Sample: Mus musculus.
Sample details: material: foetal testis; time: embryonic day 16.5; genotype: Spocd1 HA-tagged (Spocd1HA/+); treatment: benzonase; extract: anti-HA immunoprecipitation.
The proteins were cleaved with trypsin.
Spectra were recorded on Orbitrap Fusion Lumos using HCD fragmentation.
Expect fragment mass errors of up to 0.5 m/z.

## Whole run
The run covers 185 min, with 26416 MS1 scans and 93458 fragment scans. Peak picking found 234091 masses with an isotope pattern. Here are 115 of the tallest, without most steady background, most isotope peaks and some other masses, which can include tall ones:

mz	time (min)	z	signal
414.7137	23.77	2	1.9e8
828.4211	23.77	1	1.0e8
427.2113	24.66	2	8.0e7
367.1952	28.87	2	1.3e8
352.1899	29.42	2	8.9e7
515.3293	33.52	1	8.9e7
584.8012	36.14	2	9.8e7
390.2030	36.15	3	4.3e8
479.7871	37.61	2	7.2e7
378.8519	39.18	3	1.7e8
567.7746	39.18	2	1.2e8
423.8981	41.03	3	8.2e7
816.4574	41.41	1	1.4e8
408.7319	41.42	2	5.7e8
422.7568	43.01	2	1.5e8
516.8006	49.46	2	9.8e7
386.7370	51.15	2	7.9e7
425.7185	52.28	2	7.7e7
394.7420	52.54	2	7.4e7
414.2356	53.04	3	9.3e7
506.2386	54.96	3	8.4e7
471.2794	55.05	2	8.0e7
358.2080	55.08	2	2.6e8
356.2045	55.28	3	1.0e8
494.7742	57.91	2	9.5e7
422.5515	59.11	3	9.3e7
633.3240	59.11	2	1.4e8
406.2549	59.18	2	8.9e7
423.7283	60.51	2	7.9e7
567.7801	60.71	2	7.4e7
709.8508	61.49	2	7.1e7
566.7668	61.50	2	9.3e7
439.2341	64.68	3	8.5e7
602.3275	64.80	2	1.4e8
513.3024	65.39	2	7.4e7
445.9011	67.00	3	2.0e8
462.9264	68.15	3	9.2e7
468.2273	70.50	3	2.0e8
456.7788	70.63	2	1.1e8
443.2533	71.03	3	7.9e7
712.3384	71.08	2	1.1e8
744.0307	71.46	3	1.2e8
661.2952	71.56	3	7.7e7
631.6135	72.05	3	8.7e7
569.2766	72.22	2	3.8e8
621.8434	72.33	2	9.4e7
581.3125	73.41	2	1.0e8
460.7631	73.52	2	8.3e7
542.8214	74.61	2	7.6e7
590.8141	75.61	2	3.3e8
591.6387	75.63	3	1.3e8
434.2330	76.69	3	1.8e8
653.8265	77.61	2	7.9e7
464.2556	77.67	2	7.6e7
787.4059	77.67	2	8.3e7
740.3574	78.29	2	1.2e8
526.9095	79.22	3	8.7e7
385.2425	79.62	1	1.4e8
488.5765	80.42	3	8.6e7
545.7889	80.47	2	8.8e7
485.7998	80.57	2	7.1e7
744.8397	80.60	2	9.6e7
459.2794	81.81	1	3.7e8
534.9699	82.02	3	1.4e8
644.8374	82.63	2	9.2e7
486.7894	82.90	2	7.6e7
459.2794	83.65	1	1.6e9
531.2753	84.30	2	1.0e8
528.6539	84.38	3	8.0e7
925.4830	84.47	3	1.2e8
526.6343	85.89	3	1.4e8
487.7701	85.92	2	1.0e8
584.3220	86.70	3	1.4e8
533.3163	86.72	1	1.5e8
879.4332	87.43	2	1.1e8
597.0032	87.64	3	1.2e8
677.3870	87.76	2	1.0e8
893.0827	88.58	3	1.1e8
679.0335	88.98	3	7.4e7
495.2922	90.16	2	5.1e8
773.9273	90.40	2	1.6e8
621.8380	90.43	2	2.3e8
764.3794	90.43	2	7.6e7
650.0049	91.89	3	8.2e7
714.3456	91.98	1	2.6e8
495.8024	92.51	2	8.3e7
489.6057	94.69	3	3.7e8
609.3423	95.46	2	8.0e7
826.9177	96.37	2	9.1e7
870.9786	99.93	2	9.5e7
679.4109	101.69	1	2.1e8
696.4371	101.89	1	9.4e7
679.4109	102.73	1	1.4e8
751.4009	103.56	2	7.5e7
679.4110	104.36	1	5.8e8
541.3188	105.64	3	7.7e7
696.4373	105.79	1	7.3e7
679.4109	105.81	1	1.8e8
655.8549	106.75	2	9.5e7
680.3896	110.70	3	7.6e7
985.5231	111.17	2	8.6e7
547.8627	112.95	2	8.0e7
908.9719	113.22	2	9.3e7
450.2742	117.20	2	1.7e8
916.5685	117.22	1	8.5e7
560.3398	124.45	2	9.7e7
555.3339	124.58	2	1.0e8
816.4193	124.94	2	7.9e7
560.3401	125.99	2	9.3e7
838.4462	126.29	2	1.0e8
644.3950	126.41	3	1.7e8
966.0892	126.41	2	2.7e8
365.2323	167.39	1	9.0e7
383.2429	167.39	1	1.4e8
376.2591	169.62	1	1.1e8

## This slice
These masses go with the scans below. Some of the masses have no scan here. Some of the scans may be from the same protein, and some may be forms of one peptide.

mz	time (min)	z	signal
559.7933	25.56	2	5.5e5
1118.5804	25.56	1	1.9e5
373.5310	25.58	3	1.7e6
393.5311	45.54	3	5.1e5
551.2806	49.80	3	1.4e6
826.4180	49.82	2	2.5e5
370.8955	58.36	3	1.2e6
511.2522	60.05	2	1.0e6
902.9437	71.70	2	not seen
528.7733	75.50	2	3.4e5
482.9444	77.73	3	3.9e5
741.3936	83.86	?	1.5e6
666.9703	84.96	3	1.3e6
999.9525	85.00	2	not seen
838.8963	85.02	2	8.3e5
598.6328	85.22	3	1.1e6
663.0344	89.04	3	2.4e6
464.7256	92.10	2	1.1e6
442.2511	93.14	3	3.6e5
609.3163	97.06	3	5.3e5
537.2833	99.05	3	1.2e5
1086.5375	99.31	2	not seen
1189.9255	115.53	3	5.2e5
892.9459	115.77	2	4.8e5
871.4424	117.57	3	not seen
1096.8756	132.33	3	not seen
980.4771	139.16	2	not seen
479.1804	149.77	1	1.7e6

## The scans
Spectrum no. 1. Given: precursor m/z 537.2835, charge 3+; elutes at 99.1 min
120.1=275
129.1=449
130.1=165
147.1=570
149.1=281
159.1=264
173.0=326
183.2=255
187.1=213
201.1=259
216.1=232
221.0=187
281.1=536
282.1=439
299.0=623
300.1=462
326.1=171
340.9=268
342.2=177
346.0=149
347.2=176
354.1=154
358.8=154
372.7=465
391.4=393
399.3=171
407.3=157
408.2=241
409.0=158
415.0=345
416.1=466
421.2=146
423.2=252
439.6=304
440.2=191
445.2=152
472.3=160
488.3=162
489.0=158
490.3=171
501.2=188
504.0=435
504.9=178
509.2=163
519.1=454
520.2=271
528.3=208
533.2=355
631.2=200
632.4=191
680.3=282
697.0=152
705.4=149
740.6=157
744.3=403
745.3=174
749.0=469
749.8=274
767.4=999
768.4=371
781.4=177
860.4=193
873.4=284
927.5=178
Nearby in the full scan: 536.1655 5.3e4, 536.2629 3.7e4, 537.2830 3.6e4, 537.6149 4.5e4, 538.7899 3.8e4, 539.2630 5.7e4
Identified fragments: 147.1 (y1), 347.2 (y3), 533.2 (y4), 680.3 (y5), 767.4 (y6), 705.4 (y11++), 749.0 (y12++), 201.1 (b2), 744.3 (b6), 372.7 (b6++), 129.1 (y1-H2O), 173.0 (a2), 120.1 (imm(F)), 159.1 (imm(W)), 745.3 (b6 M+1), 768.4 (y6 M+1)
Suggested sequence: ISKWNDVSFWSIK
Match confidence: very strong
Could also be: none in contention

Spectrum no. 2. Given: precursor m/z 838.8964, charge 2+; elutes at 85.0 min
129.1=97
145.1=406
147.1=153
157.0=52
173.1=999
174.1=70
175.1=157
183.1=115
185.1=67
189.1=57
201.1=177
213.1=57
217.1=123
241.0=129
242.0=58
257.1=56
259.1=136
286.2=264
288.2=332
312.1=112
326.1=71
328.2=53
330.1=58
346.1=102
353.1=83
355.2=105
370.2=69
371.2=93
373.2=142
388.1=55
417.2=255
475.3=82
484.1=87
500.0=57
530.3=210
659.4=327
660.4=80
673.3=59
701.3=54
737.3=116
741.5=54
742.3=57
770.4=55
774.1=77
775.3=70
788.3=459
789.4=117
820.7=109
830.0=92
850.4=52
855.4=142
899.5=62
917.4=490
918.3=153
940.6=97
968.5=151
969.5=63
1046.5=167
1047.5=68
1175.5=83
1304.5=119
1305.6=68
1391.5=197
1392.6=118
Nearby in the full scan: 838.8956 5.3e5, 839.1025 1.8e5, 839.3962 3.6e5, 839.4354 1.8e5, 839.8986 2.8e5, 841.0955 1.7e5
Identified fragments: 175.1 (y1), 288.2 (y2), 417.2 (y3), 530.3 (y4), 659.4 (y5), 788.3 (y6), 917.4 (y7), 1046.5 (y8), 1175.5 (y9), 1304.5 (y10), 1391.5 (y11), 173.1 (b2), 286.2 (b3), 373.2 (b4), 157.0 (y1-H2O), 770.4 (y6-H2O), 899.5 (y7-H2O), 355.2 (b4-H2O), 484.1 (b5-H2O), 742.3 (b7-H2O), 145.1 (a2), 830.0 (p-H2O++), 660.4 (y5 M+1), 789.4 (y6 M+1), 918.3 (y7 M+1), 1047.5 (y8 M+1), 1305.6 (y10 M+1), 1392.6 (y11 M+1)
Suggested sequence: TALSEEEEEELELR
Match confidence: very strong
Could also be: none in contention

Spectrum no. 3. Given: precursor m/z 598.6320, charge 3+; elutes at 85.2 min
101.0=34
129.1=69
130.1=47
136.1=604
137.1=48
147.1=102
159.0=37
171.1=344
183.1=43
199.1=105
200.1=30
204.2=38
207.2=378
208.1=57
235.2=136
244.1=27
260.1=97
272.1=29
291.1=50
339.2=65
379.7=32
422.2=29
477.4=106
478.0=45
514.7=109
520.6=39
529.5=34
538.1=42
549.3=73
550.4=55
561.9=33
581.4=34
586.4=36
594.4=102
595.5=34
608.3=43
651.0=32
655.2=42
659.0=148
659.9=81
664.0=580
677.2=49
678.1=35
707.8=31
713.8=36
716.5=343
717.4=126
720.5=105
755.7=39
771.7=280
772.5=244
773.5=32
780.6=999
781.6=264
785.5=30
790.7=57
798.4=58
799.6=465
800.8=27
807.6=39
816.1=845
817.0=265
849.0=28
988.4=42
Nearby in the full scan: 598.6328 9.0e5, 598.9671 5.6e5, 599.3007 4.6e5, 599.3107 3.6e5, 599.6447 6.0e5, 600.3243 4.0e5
Identified fragments: 147.1 (y1), 260.1 (y2), 549.3 (y4), 339.2 (y5++), 594.4 (y9++), 659.0 (y10++), 716.5 (y11++), 780.6 (y12++), 816.1 (y13++), 235.2 (b2), 720.5 (b6), 129.1 (y1-H2O), 207.2 (a2), 136.1 (imm(Y))
Suggested sequence: YAQDELRQLQC[Carbamidomethyl]ELK
Match confidence: very strong
Could also be: none in contention

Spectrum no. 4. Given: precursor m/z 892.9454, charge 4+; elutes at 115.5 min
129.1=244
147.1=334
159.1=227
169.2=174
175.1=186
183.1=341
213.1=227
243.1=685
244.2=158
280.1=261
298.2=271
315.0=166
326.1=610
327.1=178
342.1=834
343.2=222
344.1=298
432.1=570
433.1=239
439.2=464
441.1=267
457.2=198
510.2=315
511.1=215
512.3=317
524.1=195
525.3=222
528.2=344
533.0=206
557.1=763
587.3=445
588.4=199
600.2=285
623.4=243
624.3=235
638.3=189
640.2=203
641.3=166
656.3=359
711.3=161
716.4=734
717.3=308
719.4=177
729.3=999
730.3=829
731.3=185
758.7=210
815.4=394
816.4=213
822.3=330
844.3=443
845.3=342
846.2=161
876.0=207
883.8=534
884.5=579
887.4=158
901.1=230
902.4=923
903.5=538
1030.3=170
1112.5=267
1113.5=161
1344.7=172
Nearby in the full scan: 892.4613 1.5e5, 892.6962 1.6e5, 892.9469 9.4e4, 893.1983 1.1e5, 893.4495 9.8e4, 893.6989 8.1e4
Identified fragments: 175.1 (y1), 587.3 (y5), 716.4 (y6), 815.4 (y7), 902.4 (y8), 1112.5 (y10), 600.2 (y11++), 344.1 (b3), 457.2 (b4), 528.2 (b5), 656.3 (b6), 883.8 (b16++), 213.1 (b2-H2O), 326.1 (b3-H2O), 439.2 (b4-H2O), 510.2 (b5-H2O), 638.3 (b6-H2O), 159.1 (imm(W)), 588.4 (y5 M+1), 717.3 (y6 M+1), 816.4 (y7 M+1), 903.5 (y8 M+1), 1113.5 (y10 M+1)
Suggested sequence: ETLLAQPVEWKPSGTEQC[Carbamidomethyl]QDASPLSVEGELLR selected as M+1
Match confidence: strong
Could also be: none in contention

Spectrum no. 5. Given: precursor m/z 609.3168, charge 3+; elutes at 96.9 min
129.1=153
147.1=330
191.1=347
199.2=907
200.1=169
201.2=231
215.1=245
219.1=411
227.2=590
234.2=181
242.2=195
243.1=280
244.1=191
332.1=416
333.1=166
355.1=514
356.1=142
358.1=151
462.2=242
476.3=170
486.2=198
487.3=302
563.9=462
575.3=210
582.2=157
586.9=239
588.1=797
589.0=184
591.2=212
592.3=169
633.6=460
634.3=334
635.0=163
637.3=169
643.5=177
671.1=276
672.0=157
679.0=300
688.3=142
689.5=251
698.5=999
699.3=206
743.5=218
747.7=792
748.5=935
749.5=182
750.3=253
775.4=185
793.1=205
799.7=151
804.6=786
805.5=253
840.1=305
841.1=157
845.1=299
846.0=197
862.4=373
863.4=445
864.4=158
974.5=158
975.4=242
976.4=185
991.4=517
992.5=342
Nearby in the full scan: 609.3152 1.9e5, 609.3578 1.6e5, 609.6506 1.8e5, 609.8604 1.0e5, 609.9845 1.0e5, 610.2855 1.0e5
Identified fragments: 147.1 (y1), 234.2 (y2), 462.2 (y4), 476.3 (y8++), 633.6 (y11++), 698.5 (y12++), 804.6 (y14++), 840.1 (y15++), 219.1 (b2), 332.1 (b3), 129.1 (y1-H2O), 191.1 (a2), 747.7 (b13++ or y13++)
Suggested sequence: M[Oxidation]ALVESLDYLRGEVSK
Match confidence: very strong
Could also be: none in contention

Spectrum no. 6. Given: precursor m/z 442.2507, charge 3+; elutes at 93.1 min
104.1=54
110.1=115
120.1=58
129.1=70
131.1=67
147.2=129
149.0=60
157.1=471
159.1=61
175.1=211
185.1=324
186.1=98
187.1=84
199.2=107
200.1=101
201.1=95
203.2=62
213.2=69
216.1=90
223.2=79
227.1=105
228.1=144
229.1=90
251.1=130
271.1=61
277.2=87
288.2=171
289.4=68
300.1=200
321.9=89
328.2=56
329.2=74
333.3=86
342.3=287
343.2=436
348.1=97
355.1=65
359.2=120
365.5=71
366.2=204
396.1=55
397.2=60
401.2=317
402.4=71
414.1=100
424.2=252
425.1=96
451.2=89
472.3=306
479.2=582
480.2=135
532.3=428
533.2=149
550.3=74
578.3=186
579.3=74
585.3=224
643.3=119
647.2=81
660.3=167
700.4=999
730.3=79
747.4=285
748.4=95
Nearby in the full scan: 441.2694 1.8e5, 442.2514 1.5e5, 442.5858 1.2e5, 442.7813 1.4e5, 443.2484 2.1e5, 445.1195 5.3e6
Identified fragments: 175.1 (y1), 288.2 (y2), 401.2 (y3), 532.3 (y4), 660.3 (y5), 747.4 (y6), 251.1 (b2), 366.2 (b3), 479.2 (b4), 578.3 (b5), 333.3 (b6++), 397.2 (b7++), 157.1 (y1-H2O), 271.1 (y2-NH3), 730.3 (y6-NH3), 348.1 (b3-H2O), 223.2 (a2), 104.1 (imm(M)), 110.1 (imm(H)), 402.4 (y3 M+1), 533.2 (y4 M+1), 579.3 (b5 M+1), 748.4 (y6 M+1)
Suggested sequence: HLDLVSQMIIR
Match confidence: very strong
Could also be: none in contention

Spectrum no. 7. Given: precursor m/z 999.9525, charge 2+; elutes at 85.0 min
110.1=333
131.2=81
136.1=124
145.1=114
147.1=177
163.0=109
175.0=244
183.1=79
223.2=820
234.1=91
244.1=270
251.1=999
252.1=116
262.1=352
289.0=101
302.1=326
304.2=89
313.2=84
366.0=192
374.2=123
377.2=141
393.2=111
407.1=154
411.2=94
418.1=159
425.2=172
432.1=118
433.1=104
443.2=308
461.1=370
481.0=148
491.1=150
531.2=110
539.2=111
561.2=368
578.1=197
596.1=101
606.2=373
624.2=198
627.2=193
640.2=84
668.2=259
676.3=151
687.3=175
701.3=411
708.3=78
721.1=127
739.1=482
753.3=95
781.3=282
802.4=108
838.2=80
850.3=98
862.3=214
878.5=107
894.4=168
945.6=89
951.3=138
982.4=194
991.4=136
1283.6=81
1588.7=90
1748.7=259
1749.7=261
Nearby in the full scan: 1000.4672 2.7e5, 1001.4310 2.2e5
Identified fragments: 175.0 (y1), 304.2 (y2), 432.1 (y3), 561.2 (y4), 676.3 (y5), 862.3 (y6), 991.4 (y7), 1588.7 (y12), 1748.7 (y13), 251.1 (b2), 411.2 (b3), 539.2 (b4), 668.2 (b5), 781.3 (b6), 894.4 (b7), 234.1 (b2-NH3), 393.2 (b3-H2O), 223.2 (a2), 640.2 (a5), 753.3 (a6), 1749.7 (y13 M+1)
Suggested sequence: HLC[Carbamidomethyl]QEIINEWDEQER
Match confidence: very strong
Could also be: none in contention

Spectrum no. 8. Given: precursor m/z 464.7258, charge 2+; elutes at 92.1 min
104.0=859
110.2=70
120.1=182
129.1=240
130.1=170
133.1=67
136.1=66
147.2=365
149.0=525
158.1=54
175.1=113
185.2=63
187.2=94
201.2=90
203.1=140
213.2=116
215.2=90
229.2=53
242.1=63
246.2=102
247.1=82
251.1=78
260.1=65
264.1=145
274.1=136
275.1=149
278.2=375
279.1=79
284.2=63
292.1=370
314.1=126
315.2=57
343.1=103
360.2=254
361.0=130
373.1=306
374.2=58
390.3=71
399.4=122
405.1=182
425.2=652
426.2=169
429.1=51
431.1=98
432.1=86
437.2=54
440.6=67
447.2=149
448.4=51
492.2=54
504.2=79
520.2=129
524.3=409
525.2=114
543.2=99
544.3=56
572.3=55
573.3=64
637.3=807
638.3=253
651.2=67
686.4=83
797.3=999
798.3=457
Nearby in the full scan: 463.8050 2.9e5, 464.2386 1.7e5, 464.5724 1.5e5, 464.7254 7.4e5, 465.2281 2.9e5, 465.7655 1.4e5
Identified fragments: 147.2 (y1), 278.2 (y2), 425.2 (y3), 524.3 (y4), 637.3 (y5), 797.3 (y6), 399.4 (y6++), 292.1 (b2), 405.1 (b3), 504.2 (b4), 651.2 (b5), 129.1 (y1-H2O), 260.1 (y2-H2O), 274.1 (b2-H2O), 264.1 (a2), 120.1 (imm(F)), 426.2 (y3 M+1), 525.2 (y4 M+1), 638.3 (y5 M+1), 798.3 (y6 M+1)
Suggested sequence: MC[Carbamidomethyl]LVFMK
Match confidence: very strong
Could also be: none in contention

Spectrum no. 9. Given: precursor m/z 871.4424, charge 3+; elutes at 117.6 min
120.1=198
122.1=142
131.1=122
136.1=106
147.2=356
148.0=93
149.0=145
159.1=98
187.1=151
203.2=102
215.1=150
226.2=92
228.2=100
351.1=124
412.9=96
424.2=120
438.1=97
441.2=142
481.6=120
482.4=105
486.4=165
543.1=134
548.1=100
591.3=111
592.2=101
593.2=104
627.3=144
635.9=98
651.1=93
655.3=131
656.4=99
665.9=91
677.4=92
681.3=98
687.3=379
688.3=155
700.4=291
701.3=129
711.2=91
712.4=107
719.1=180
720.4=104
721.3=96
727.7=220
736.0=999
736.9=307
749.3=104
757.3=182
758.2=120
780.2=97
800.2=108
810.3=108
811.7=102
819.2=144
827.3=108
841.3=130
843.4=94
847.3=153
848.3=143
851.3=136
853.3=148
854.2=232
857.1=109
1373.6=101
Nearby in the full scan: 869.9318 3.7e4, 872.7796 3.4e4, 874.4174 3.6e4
Identified fragments: 203.2 (y3++), 591.3 (y4), 719.1 (y5), 847.3 (y6), 424.2 (y6++), 1373.6 (y11), 687.3 (y11++), 736.0 (y12++), 215.1 (b2), 351.1 (b4-H2O), 187.1 (a2), 120.1 (imm(F)), 136.1 (imm(Y)), 159.1 (imm(W))
Suggested sequence: LTGPPVYPVAFPPQDSVQQWTER
Match confidence: strong
Could also be: none in contention

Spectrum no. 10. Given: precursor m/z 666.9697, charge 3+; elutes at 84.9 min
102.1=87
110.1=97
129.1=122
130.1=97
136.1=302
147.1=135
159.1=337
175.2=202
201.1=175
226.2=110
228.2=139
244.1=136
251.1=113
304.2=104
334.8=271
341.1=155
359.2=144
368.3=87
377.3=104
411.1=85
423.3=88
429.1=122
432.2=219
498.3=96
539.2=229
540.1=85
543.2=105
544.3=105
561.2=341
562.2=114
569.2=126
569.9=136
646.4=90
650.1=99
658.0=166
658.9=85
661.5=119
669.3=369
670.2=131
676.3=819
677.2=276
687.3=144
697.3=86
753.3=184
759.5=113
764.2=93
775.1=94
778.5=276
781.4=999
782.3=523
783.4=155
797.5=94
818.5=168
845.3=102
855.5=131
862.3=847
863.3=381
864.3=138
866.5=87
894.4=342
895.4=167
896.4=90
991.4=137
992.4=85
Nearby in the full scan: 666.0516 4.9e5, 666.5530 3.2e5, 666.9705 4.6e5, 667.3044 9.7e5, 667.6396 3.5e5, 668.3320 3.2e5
Same neutral mass as scan 7, at another charge and at about the same time. The peaks in common include scan 7's b7, y1, y2, y3, y4, y5, y6 and y7.
Identified fragments: 175.2 (y1), 304.2 (y2), 432.2 (y3), 561.2 (y4), 676.3 (y5), 862.3 (y6), 991.4 (y7), 251.1 (b2), 411.1 (b3), 539.2 (b4), 334.8 (b5++), 781.4 (b6), 894.4 (b7), 569.2 (b9++), 845.3 (y6-NH3), 753.3 (a6), 110.1 (imm(H)), 159.1 (imm(W)), 540.1 (b4 M+1), 562.2 (y4 M+1), 677.2 (y5 M+1), 782.3 (b6 M+1), 863.3 (y6 M+1), 895.4 (b7 M+1), 992.4 (y7 M+1)
Suggested sequence: HLC[Carbamidomethyl]QEIINEWDEQER
Match confidence: very strong
Could also be: none in contention

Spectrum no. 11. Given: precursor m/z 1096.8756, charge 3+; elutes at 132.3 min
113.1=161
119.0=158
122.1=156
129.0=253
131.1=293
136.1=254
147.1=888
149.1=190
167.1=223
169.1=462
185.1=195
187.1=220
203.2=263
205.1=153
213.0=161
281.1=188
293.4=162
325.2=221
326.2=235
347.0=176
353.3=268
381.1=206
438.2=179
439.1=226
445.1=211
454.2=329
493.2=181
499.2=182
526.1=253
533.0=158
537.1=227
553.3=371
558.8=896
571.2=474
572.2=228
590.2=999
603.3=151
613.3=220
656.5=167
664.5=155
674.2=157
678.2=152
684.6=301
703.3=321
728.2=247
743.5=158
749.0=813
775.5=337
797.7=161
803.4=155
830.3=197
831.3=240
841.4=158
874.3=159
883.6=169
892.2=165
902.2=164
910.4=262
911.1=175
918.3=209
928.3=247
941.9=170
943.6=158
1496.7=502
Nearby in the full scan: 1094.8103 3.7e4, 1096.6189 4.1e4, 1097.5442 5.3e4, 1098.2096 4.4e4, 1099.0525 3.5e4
Identified fragments: 493.2 (y4), 590.2 (y5), 703.3 (y6), 831.3 (y7), 918.3 (y8), 558.8 (y10++), 1496.7 (y14), 749.0 (y14++), 830.3 (y15++), 874.3 (y16++), 571.2 (b6), 213.0 (b2-H2O), 326.2 (b3-H2O), 454.2 (b5-H2O), 553.3 (b6-H2O), 136.1 (imm(Y))
Suggested sequence: ETIAGVMPDLLSSDLSYPSPVPTSQLPSAC[Carbamidomethyl]R
Match confidence: strong
Could also be: none in contention

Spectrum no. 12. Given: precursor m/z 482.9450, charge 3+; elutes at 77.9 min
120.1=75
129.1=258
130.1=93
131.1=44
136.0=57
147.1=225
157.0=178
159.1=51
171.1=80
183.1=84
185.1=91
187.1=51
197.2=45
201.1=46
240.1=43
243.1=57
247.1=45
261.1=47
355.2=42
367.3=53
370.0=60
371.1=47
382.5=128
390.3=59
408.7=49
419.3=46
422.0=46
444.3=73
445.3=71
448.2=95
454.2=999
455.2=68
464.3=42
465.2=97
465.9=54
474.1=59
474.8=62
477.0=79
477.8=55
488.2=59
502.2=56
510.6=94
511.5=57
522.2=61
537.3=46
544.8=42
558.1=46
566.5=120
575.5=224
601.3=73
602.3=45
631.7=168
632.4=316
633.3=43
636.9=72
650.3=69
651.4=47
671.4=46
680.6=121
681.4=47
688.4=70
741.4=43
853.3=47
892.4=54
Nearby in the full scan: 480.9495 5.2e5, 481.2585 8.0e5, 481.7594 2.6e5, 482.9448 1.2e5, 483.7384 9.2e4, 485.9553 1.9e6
Identified fragments: 147.1 (y1), 522.2 (y4), 650.3 (y5), 382.5 (y6++), 892.4 (y7), 510.6 (y8++), 575.5 (y9++), 632.4 (y10++), 680.6 (y11++), 454.2 (y11+++), 185.1 (b2), 129.1 (y1-H2O), 566.5 (y9-H2O++), 537.3 (b5-H2O), 157.0 (a2), 120.1 (imm(F))
Suggested sequence: SPIEKELKEFVK
Match confidence: very strong
Could also be: none in contention

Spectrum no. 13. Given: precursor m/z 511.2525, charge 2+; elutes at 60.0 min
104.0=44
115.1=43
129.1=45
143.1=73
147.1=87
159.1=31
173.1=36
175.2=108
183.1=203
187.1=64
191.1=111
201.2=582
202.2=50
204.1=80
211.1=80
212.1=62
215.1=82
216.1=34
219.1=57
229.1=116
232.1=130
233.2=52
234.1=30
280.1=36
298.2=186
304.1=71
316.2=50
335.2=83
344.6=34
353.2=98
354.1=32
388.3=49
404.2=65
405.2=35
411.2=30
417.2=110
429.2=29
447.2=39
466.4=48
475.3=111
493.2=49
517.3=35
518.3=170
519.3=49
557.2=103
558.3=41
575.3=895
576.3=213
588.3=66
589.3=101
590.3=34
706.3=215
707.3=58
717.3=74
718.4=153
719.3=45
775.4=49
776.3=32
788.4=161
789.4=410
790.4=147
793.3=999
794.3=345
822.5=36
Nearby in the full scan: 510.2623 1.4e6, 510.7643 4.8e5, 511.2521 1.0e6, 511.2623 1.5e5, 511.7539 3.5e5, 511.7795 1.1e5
Identified fragments: 175.2 (y1), 304.1 (y2), 417.2 (y3), 518.3 (y4), 575.3 (y5), 706.3 (y6), 793.3 (y7), 229.1 (b2), 316.2 (b3), 447.2 (b4), 718.4 (b7), 557.2 (y5-H2O), 775.4 (y7-H2O), 211.1 (b2-H2O), 298.2 (b3-H2O), 429.2 (b4-H2O), 201.2 (a2), 104.0 (imm(M)), 519.3 (y4 M+1), 576.3 (y5 M+1), 707.3 (y6 M+1), 719.3 (b7 M+1), 794.3 (y7 M+1)
Suggested sequence: EVSMGTIER
Match confidence: very strong
Could also be: none in contention

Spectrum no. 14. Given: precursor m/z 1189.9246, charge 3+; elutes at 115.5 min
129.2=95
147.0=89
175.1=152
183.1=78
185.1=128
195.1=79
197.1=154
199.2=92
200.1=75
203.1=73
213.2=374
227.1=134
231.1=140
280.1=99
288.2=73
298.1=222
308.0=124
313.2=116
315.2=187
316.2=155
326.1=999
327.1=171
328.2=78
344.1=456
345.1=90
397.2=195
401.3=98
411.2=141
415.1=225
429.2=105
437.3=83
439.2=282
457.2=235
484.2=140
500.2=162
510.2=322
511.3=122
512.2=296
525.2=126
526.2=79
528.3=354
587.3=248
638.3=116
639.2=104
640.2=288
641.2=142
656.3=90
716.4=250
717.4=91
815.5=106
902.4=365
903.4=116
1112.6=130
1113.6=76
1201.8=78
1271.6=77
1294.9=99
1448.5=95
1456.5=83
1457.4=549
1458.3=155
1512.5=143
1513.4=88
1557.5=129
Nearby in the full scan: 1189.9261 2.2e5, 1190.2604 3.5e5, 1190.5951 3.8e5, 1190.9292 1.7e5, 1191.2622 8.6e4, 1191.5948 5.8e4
Identified fragments: 175.1 (y1), 288.2 (y2), 401.3 (y3), 587.3 (y5), 716.4 (y6), 815.5 (y7), 902.4 (y8), 1112.6 (y10), 1456.5 (y26++), 231.1 (b2), 344.1 (b3), 457.2 (b4), 528.3 (b5), 656.3 (b6), 326.1 (b3-H2O), 439.2 (b4-H2O), 510.2 (b5-H2O), 638.3 (b6-H2O), 203.1 (a2), 429.2 (a4), 500.2 (a5), 511.3 (b5-H2O M+1), 717.4 (y6 M+1), 903.4 (y8 M+1), 1113.6 (y10 M+1)
Suggested sequence: ETLLAQPVEWKPSGTEQC[Carbamidomethyl]QDASPLSVEGELLR
Match confidence: strong
Could also be: none in contention

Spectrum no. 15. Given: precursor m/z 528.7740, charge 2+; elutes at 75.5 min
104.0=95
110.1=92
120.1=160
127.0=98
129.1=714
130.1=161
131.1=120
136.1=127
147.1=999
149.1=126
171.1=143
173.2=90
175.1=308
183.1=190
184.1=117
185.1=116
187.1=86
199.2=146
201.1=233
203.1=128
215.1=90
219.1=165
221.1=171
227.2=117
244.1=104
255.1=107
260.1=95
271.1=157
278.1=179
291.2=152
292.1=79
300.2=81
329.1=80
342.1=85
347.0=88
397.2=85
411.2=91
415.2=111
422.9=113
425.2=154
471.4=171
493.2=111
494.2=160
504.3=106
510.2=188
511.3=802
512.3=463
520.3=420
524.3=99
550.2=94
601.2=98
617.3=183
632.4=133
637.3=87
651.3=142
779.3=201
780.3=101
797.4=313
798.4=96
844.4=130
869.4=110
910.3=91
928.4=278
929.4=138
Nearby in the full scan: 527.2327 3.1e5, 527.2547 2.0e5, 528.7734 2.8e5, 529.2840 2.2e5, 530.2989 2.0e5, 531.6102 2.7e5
Against scan 8, the neutral mass is about 128.10 Da heavier. Shared peaks include that scan's y1, y2, y3, y4, y5 and y6. Shifted by that mass: that scan's b4 to 632.4 (b5 here), b5 to 779.3 (b6 here).
Identified fragments: 147.1 (y1), 278.1 (y2), 425.2 (y3), 524.3 (y4), 637.3 (y5), 797.4 (y6), 928.4 (y7), 260.1 (b2), 632.4 (b5), 779.3 (b6), 910.3 (b7), 129.1 (y1-H2O), 104.0 (imm(M)), 120.1 (imm(F)), 798.4 (y6 M+1), 929.4 (y7 M+1)
Suggested sequence: KMC[Carbamidomethyl]LVFMK
Match confidence: very strong
Could also be: none in contention

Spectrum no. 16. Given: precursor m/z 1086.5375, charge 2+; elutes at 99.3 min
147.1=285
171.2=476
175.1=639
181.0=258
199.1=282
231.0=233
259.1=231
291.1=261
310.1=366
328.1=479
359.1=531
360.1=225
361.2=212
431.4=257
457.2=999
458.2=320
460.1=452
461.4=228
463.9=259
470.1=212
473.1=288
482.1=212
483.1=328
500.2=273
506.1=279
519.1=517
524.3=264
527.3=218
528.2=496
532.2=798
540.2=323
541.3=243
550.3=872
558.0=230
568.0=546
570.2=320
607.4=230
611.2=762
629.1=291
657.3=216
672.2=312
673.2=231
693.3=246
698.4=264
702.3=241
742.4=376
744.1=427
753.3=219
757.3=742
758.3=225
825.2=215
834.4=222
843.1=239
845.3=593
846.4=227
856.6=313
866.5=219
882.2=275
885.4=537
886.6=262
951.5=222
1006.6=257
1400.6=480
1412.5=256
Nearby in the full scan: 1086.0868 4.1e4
Identified fragments: 175.1 (y1), 359.1 (y3), 473.1 (y4), 757.3 (y7), 885.4 (y8), 199.1 (b2), 328.1 (b3), 457.2 (b4), 528.2 (b5), 629.1 (b6), 570.2 (y5-NH3), 181.0 (b2-H2O), 310.1 (b3-H2O), 611.2 (b6-H2O), 171.2 (a2), 500.2 (a5), 458.2 (b4 M+1), 758.3 (y7 M+1)
Suggested sequence: PTEEATMETSPIQGLNNALR
Match confidence: very strong
Could also be: none in contention

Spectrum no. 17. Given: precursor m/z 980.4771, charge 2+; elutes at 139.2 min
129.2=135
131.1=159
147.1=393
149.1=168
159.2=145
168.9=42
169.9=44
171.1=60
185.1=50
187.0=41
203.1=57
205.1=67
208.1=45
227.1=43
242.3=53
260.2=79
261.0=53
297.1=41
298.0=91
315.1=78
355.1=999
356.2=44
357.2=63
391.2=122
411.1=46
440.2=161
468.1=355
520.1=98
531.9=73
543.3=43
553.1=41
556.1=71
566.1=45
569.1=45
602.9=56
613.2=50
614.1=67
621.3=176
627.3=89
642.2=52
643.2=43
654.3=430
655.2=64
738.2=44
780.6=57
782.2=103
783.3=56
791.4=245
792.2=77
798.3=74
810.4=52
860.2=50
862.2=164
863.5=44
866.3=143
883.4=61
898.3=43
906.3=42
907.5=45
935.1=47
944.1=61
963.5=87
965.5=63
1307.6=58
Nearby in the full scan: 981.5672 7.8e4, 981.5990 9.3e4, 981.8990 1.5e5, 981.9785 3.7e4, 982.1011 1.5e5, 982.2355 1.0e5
Identified fragments: 147.1 (y1), 260.2 (y2), 391.2 (y3), 520.1 (y4), 621.3 (y5), 791.4 (y7), 963.5 (y9), 227.1 (b2), 355.1 (b3), 468.1 (b4), 654.3 (b5), 782.2 (b6), 129.2 (y1-H2O), 440.2 (a4), 159.2 (imm(W)), 356.2 (b3 M+1), 655.2 (b5 M+1), 783.3 (b6 M+1), 792.2 (y7 M+1)
Suggested sequence: [Gln->pyro-Glu]-QDQLWQQSTAGLTEMLK
Match confidence: very strong
Could also be: none in contention

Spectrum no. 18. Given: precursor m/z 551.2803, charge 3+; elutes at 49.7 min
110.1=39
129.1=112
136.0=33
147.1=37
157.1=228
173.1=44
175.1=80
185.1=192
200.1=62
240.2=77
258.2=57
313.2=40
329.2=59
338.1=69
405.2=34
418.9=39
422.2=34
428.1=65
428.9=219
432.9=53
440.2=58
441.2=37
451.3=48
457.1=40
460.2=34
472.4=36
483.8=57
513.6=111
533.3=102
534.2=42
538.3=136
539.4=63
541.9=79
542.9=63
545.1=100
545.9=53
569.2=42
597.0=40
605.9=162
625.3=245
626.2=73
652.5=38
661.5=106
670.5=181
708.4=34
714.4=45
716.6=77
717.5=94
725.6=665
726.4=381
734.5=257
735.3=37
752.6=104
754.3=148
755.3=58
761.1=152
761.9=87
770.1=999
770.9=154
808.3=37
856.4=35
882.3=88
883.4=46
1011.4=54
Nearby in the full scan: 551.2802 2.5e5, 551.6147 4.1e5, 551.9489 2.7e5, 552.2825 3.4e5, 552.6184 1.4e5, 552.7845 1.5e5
Identified fragments: 175.1 (y1), 338.1 (y2), 451.3 (y3), 538.3 (y4), 625.3 (y5), 754.3 (y6), 882.3 (y7), 1011.4 (y8), 541.9 (y9++), 605.9 (y10++), 670.5 (y11++), 734.5 (y12++), 770.1 (y13++), 513.6 (y13+++), 185.1 (b2), 313.2 (b3), 661.5 (y11-H2O++), 725.6 (y12-H2O++), 157.1 (a2 or y1-H2O), 136.0 (imm(Y)), 539.4 (y4 M+1), 626.2 (y5 M+1), 755.3 (y6 M+1), 883.4 (y7 M+1)
Suggested sequence: IAQEKAEQESSLYR
Match confidence: very strong
Could also be: none in contention

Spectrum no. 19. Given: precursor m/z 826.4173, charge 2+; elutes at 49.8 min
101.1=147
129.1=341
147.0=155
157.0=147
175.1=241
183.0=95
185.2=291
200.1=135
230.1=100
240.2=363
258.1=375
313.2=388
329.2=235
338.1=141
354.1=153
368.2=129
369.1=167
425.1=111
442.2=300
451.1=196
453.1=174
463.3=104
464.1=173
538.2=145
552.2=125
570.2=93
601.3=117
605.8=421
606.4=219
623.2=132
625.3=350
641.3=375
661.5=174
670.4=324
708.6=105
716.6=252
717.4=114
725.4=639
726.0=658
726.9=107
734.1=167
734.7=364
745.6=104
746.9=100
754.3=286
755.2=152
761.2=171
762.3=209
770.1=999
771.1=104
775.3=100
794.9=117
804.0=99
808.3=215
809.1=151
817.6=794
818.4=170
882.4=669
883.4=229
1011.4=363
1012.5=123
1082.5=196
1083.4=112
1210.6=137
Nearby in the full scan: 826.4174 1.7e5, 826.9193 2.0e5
Same neutral mass as scan 18, in a different charge state and at about the same time. Recurring here: that scan's y5, y6, y7, y8, y10++, y11++, y12++ and y13++.
Identified fragments: 175.1 (y1), 338.1 (y2), 451.1 (y3), 538.2 (y4), 625.3 (y5), 754.3 (y6), 882.4 (y7), 1011.4 (y8), 1082.5 (y9), 1210.6 (y10), 605.8 (y10++), 670.4 (y11++), 734.7 (y12++), 770.1 (y13++), 185.2 (b2), 313.2 (b3), 442.2 (b4), 570.2 (b5), 641.3 (b6), 425.1 (b4-NH3), 552.2 (b5-H2O), 157.0 (a2 or y1-H2O), 817.6 (p-H2O++), 755.2 (y6 M+1), 883.4 (y7 M+1), 1012.5 (y8 M+1), 1083.4 (y9 M+1)
Suggested sequence: IAQEKAEQESSLYR
Match confidence: very strong
Could also be: none in contention

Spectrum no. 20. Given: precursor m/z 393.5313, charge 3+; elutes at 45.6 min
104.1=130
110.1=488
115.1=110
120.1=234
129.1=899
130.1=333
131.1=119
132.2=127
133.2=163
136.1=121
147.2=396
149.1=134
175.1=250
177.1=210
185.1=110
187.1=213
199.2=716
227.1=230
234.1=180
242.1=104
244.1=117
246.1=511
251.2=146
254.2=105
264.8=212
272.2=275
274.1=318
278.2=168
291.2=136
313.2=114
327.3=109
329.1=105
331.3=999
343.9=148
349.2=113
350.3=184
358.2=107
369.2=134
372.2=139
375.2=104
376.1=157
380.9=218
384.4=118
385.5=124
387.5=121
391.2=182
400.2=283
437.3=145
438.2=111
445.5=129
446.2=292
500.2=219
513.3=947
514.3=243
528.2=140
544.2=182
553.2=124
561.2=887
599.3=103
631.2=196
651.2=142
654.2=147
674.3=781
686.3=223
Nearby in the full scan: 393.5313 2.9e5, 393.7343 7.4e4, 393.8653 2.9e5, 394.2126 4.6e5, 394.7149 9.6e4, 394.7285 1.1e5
Identified fragments: 147.2 (y1), 278.2 (y2), 391.2 (y3), 528.2 (y4), 599.3 (y5), 686.3 (y6), 343.9 (y6++), 651.2 (b6), 129.1 (y1-H2O), 104.1 (imm(M)), 110.1 (imm(H)), 120.1 (imm(F))
Suggested sequence: C[Carbamidomethyl]KGFSAHLMK
Match confidence: very strong
Could also be: none in contention

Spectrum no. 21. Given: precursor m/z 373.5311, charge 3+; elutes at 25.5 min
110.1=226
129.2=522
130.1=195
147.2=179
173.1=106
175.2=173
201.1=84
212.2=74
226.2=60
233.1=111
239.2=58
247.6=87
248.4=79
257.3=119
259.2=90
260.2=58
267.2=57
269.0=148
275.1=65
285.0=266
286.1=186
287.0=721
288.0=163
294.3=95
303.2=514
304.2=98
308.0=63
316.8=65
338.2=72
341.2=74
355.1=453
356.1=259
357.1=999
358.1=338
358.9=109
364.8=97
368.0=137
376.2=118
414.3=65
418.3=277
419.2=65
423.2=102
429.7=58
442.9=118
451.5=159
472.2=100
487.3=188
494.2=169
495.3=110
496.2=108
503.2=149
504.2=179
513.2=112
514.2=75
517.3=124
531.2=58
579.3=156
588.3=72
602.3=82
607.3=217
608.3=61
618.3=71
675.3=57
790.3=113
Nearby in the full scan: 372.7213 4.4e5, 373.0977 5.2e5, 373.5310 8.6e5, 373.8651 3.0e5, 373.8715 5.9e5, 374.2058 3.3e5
Identified fragments: 175.2 (y1), 303.2 (y2), 418.3 (y3), 517.3 (y4), 259.2 (y4++), 588.3 (y5), 675.3 (y6), 338.2 (y6++), 790.3 (y7), 531.2 (b5), 602.3 (b6), 257.3 (b5-H2O++), 419.2 (y3 M+1)
Suggested sequence: KAEDSAVDKR
Match confidence: very strong
Could also be: none in contention

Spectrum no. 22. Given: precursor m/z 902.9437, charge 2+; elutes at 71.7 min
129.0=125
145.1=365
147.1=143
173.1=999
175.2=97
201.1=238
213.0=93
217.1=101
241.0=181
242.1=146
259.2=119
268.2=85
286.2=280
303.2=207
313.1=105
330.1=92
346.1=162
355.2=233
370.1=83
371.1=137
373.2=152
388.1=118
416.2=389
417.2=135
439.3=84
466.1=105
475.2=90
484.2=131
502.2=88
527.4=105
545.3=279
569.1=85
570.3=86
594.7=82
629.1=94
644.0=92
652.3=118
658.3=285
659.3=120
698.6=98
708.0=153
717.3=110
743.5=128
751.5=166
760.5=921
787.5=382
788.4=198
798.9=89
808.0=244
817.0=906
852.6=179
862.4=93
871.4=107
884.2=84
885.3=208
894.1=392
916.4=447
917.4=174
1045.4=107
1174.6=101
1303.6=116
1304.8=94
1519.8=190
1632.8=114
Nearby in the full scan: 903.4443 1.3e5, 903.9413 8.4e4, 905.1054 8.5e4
Relative to scan 2, the neutral mass is about 128.09 Da heavier. The peaks in common include scan 2's b2, b3 and b4. Shifted by that mass: that scan's y1 to 303.2 (y2 here), y2 to 416.2 (y3 here), y3 to 545.3 (y4 here), y4 to 658.3 (y5 here), y5 to 787.5 (y6 here).
Identified fragments: 147.1 (y1), 303.2 (y2), 416.2 (y3), 545.3 (y4), 658.3 (y5), 787.5 (y6), 916.4 (y7), 1045.4 (y8), 1174.6 (y9), 1303.6 (y10), 652.3 (y10++), 1519.8 (y12), 1632.8 (y13), 817.0 (y13++), 852.6 (y14++), 173.1 (b2), 286.2 (b3), 373.2 (b4), 502.2 (b5), 129.0 (y1-H2O), 527.4 (y4-H2O), 268.2 (b3-H2O), 355.2 (b4-H2O), 484.2 (b5-H2O), 871.4 (b8-H2O), 145.1 (a2), 760.5 (y12++ or b7), 894.1 (p-H2O++), 417.2 (y3 M+1), 659.3 (y5 M+1), 788.4 (y6 M+1), 917.4 (y7 M+1), 1304.8 (y10 M+1)
Suggested sequence: TALSEEEEEELELRK
Match confidence: very strong
Could also be: none in contention

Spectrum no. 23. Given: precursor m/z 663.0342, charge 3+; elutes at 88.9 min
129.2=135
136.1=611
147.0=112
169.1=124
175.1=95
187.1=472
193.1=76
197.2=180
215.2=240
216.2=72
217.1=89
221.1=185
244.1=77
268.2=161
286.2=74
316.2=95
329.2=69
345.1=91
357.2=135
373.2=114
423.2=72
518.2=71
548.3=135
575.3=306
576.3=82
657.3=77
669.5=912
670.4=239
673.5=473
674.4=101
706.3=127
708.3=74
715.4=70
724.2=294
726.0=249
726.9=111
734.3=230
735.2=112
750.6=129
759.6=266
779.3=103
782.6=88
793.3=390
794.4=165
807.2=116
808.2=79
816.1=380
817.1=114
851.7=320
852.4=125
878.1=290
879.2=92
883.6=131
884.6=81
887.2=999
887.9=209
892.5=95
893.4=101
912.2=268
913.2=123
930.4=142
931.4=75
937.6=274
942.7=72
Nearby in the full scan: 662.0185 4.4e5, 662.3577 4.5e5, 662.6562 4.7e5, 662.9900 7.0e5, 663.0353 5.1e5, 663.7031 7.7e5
Relative to scan 13, the neutral mass is about 965.59 Da heavier. Shared peaks include scan 13's y1, y4, y5, y6 and y7.
Identified fragments: 175.1 (y1), 518.2 (y4), 575.3 (y5), 706.3 (y6), 793.3 (y7), 892.5 (y8), 673.5 (y12++), 724.2 (y13++), 759.6 (y14++), 816.1 (y15++), 851.7 (y16++), 887.2 (y17++), 937.6 (y18++), 215.2 (b2), 357.2 (b4), 548.3 (b11++), 197.2 (b2-H2O), 268.2 (b3-H2O), 187.1 (a2), 329.2 (a4), 657.3 (p-H2O+++), 576.3 (y5 M+1), 794.4 (y7 M+1)
Suggested sequence: LTAALATPVKEVSMGTIER
Match confidence: very strong
Could also be: none in contention

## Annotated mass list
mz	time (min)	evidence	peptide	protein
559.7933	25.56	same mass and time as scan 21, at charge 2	KAEDSAVDKR	Mdn1
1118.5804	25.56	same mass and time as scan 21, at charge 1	KAEDSAVDKR	Mdn1
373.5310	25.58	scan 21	KAEDSAVDKR	Mdn1
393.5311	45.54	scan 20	C[Carbamidomethyl]KGFSAHLMK	Mdn1
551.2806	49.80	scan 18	IAQEKAEQESSLYR	Mdn1
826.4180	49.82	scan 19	IAQEKAEQESSLYR	Mdn1
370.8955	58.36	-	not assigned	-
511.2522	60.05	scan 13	EVSMGTIER	Mdn1
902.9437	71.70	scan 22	TALSEEEEEELELRK	Mdn1
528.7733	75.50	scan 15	KMC[Carbamidomethyl]LVFMK	Mdn1
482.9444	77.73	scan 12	SPIEKELKEFVK	Mdn1
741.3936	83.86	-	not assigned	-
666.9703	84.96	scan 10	HLC[Carbamidomethyl]QEIINEWDEQER	Mdn1
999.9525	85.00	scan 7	HLC[Carbamidomethyl]QEIINEWDEQER	Mdn1
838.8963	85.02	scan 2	TALSEEEEEELELR	Mdn1
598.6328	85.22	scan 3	YAQDELRQLQC[Carbamidomethyl]ELK	Mdn1
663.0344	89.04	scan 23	LTAALATPVKEVSMGTIER	Mdn1
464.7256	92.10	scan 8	MC[Carbamidomethyl]LVFMK	Mdn1
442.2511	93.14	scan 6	HLDLVSQMIIR	Mdn1
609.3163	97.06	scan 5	M[Oxidation]ALVESLDYLRGEVSK	Mdn1
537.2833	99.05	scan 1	ISKWNDVSFWSIK	Mdn1
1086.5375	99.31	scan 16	PTEEATMETSPIQGLNNALR	Mdn1
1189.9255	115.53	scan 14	ETLLAQPVEWKPSGTEQC[Carbamidomethyl]QDASPLSVEGELLR	Mdn1
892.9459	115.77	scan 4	ETLLAQPVEWKPSGTEQC[Carbamidomethyl]QDASPLSVEGELLR selected as M+1	Mdn1
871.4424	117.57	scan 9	LTGPPVYPVAFPPQDSVQQWTER	Mdn1
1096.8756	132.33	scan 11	ETIAGVMPDLLSSDLSYPSPVPTSQLPSAC[Carbamidomethyl]R	Mdn1
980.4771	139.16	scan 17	[Gln->pyro-Glu]-QDQLWQQSTAGLTEMLK	Mdn1
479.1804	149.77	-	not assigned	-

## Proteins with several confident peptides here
- Scans 1, 2, 3, 4, 5, 6, 7, 8, 9, 10, 11, 12, 13, 14, 15, 16, 17, 18, 19, 20, 21, 22 and 23: 20 peptides of Midasin (Mdn1, A2ANY6). These scans cover residues 3245-3258, 3517-3545, 3553-3567, 3791-3801, 3927-3951, 3995-4046, 4057-4064, 4197-4225, 4258-4280, 4332-4362, 4366-4382, 4447-4462 and 4519-4528 of its 5589 residues.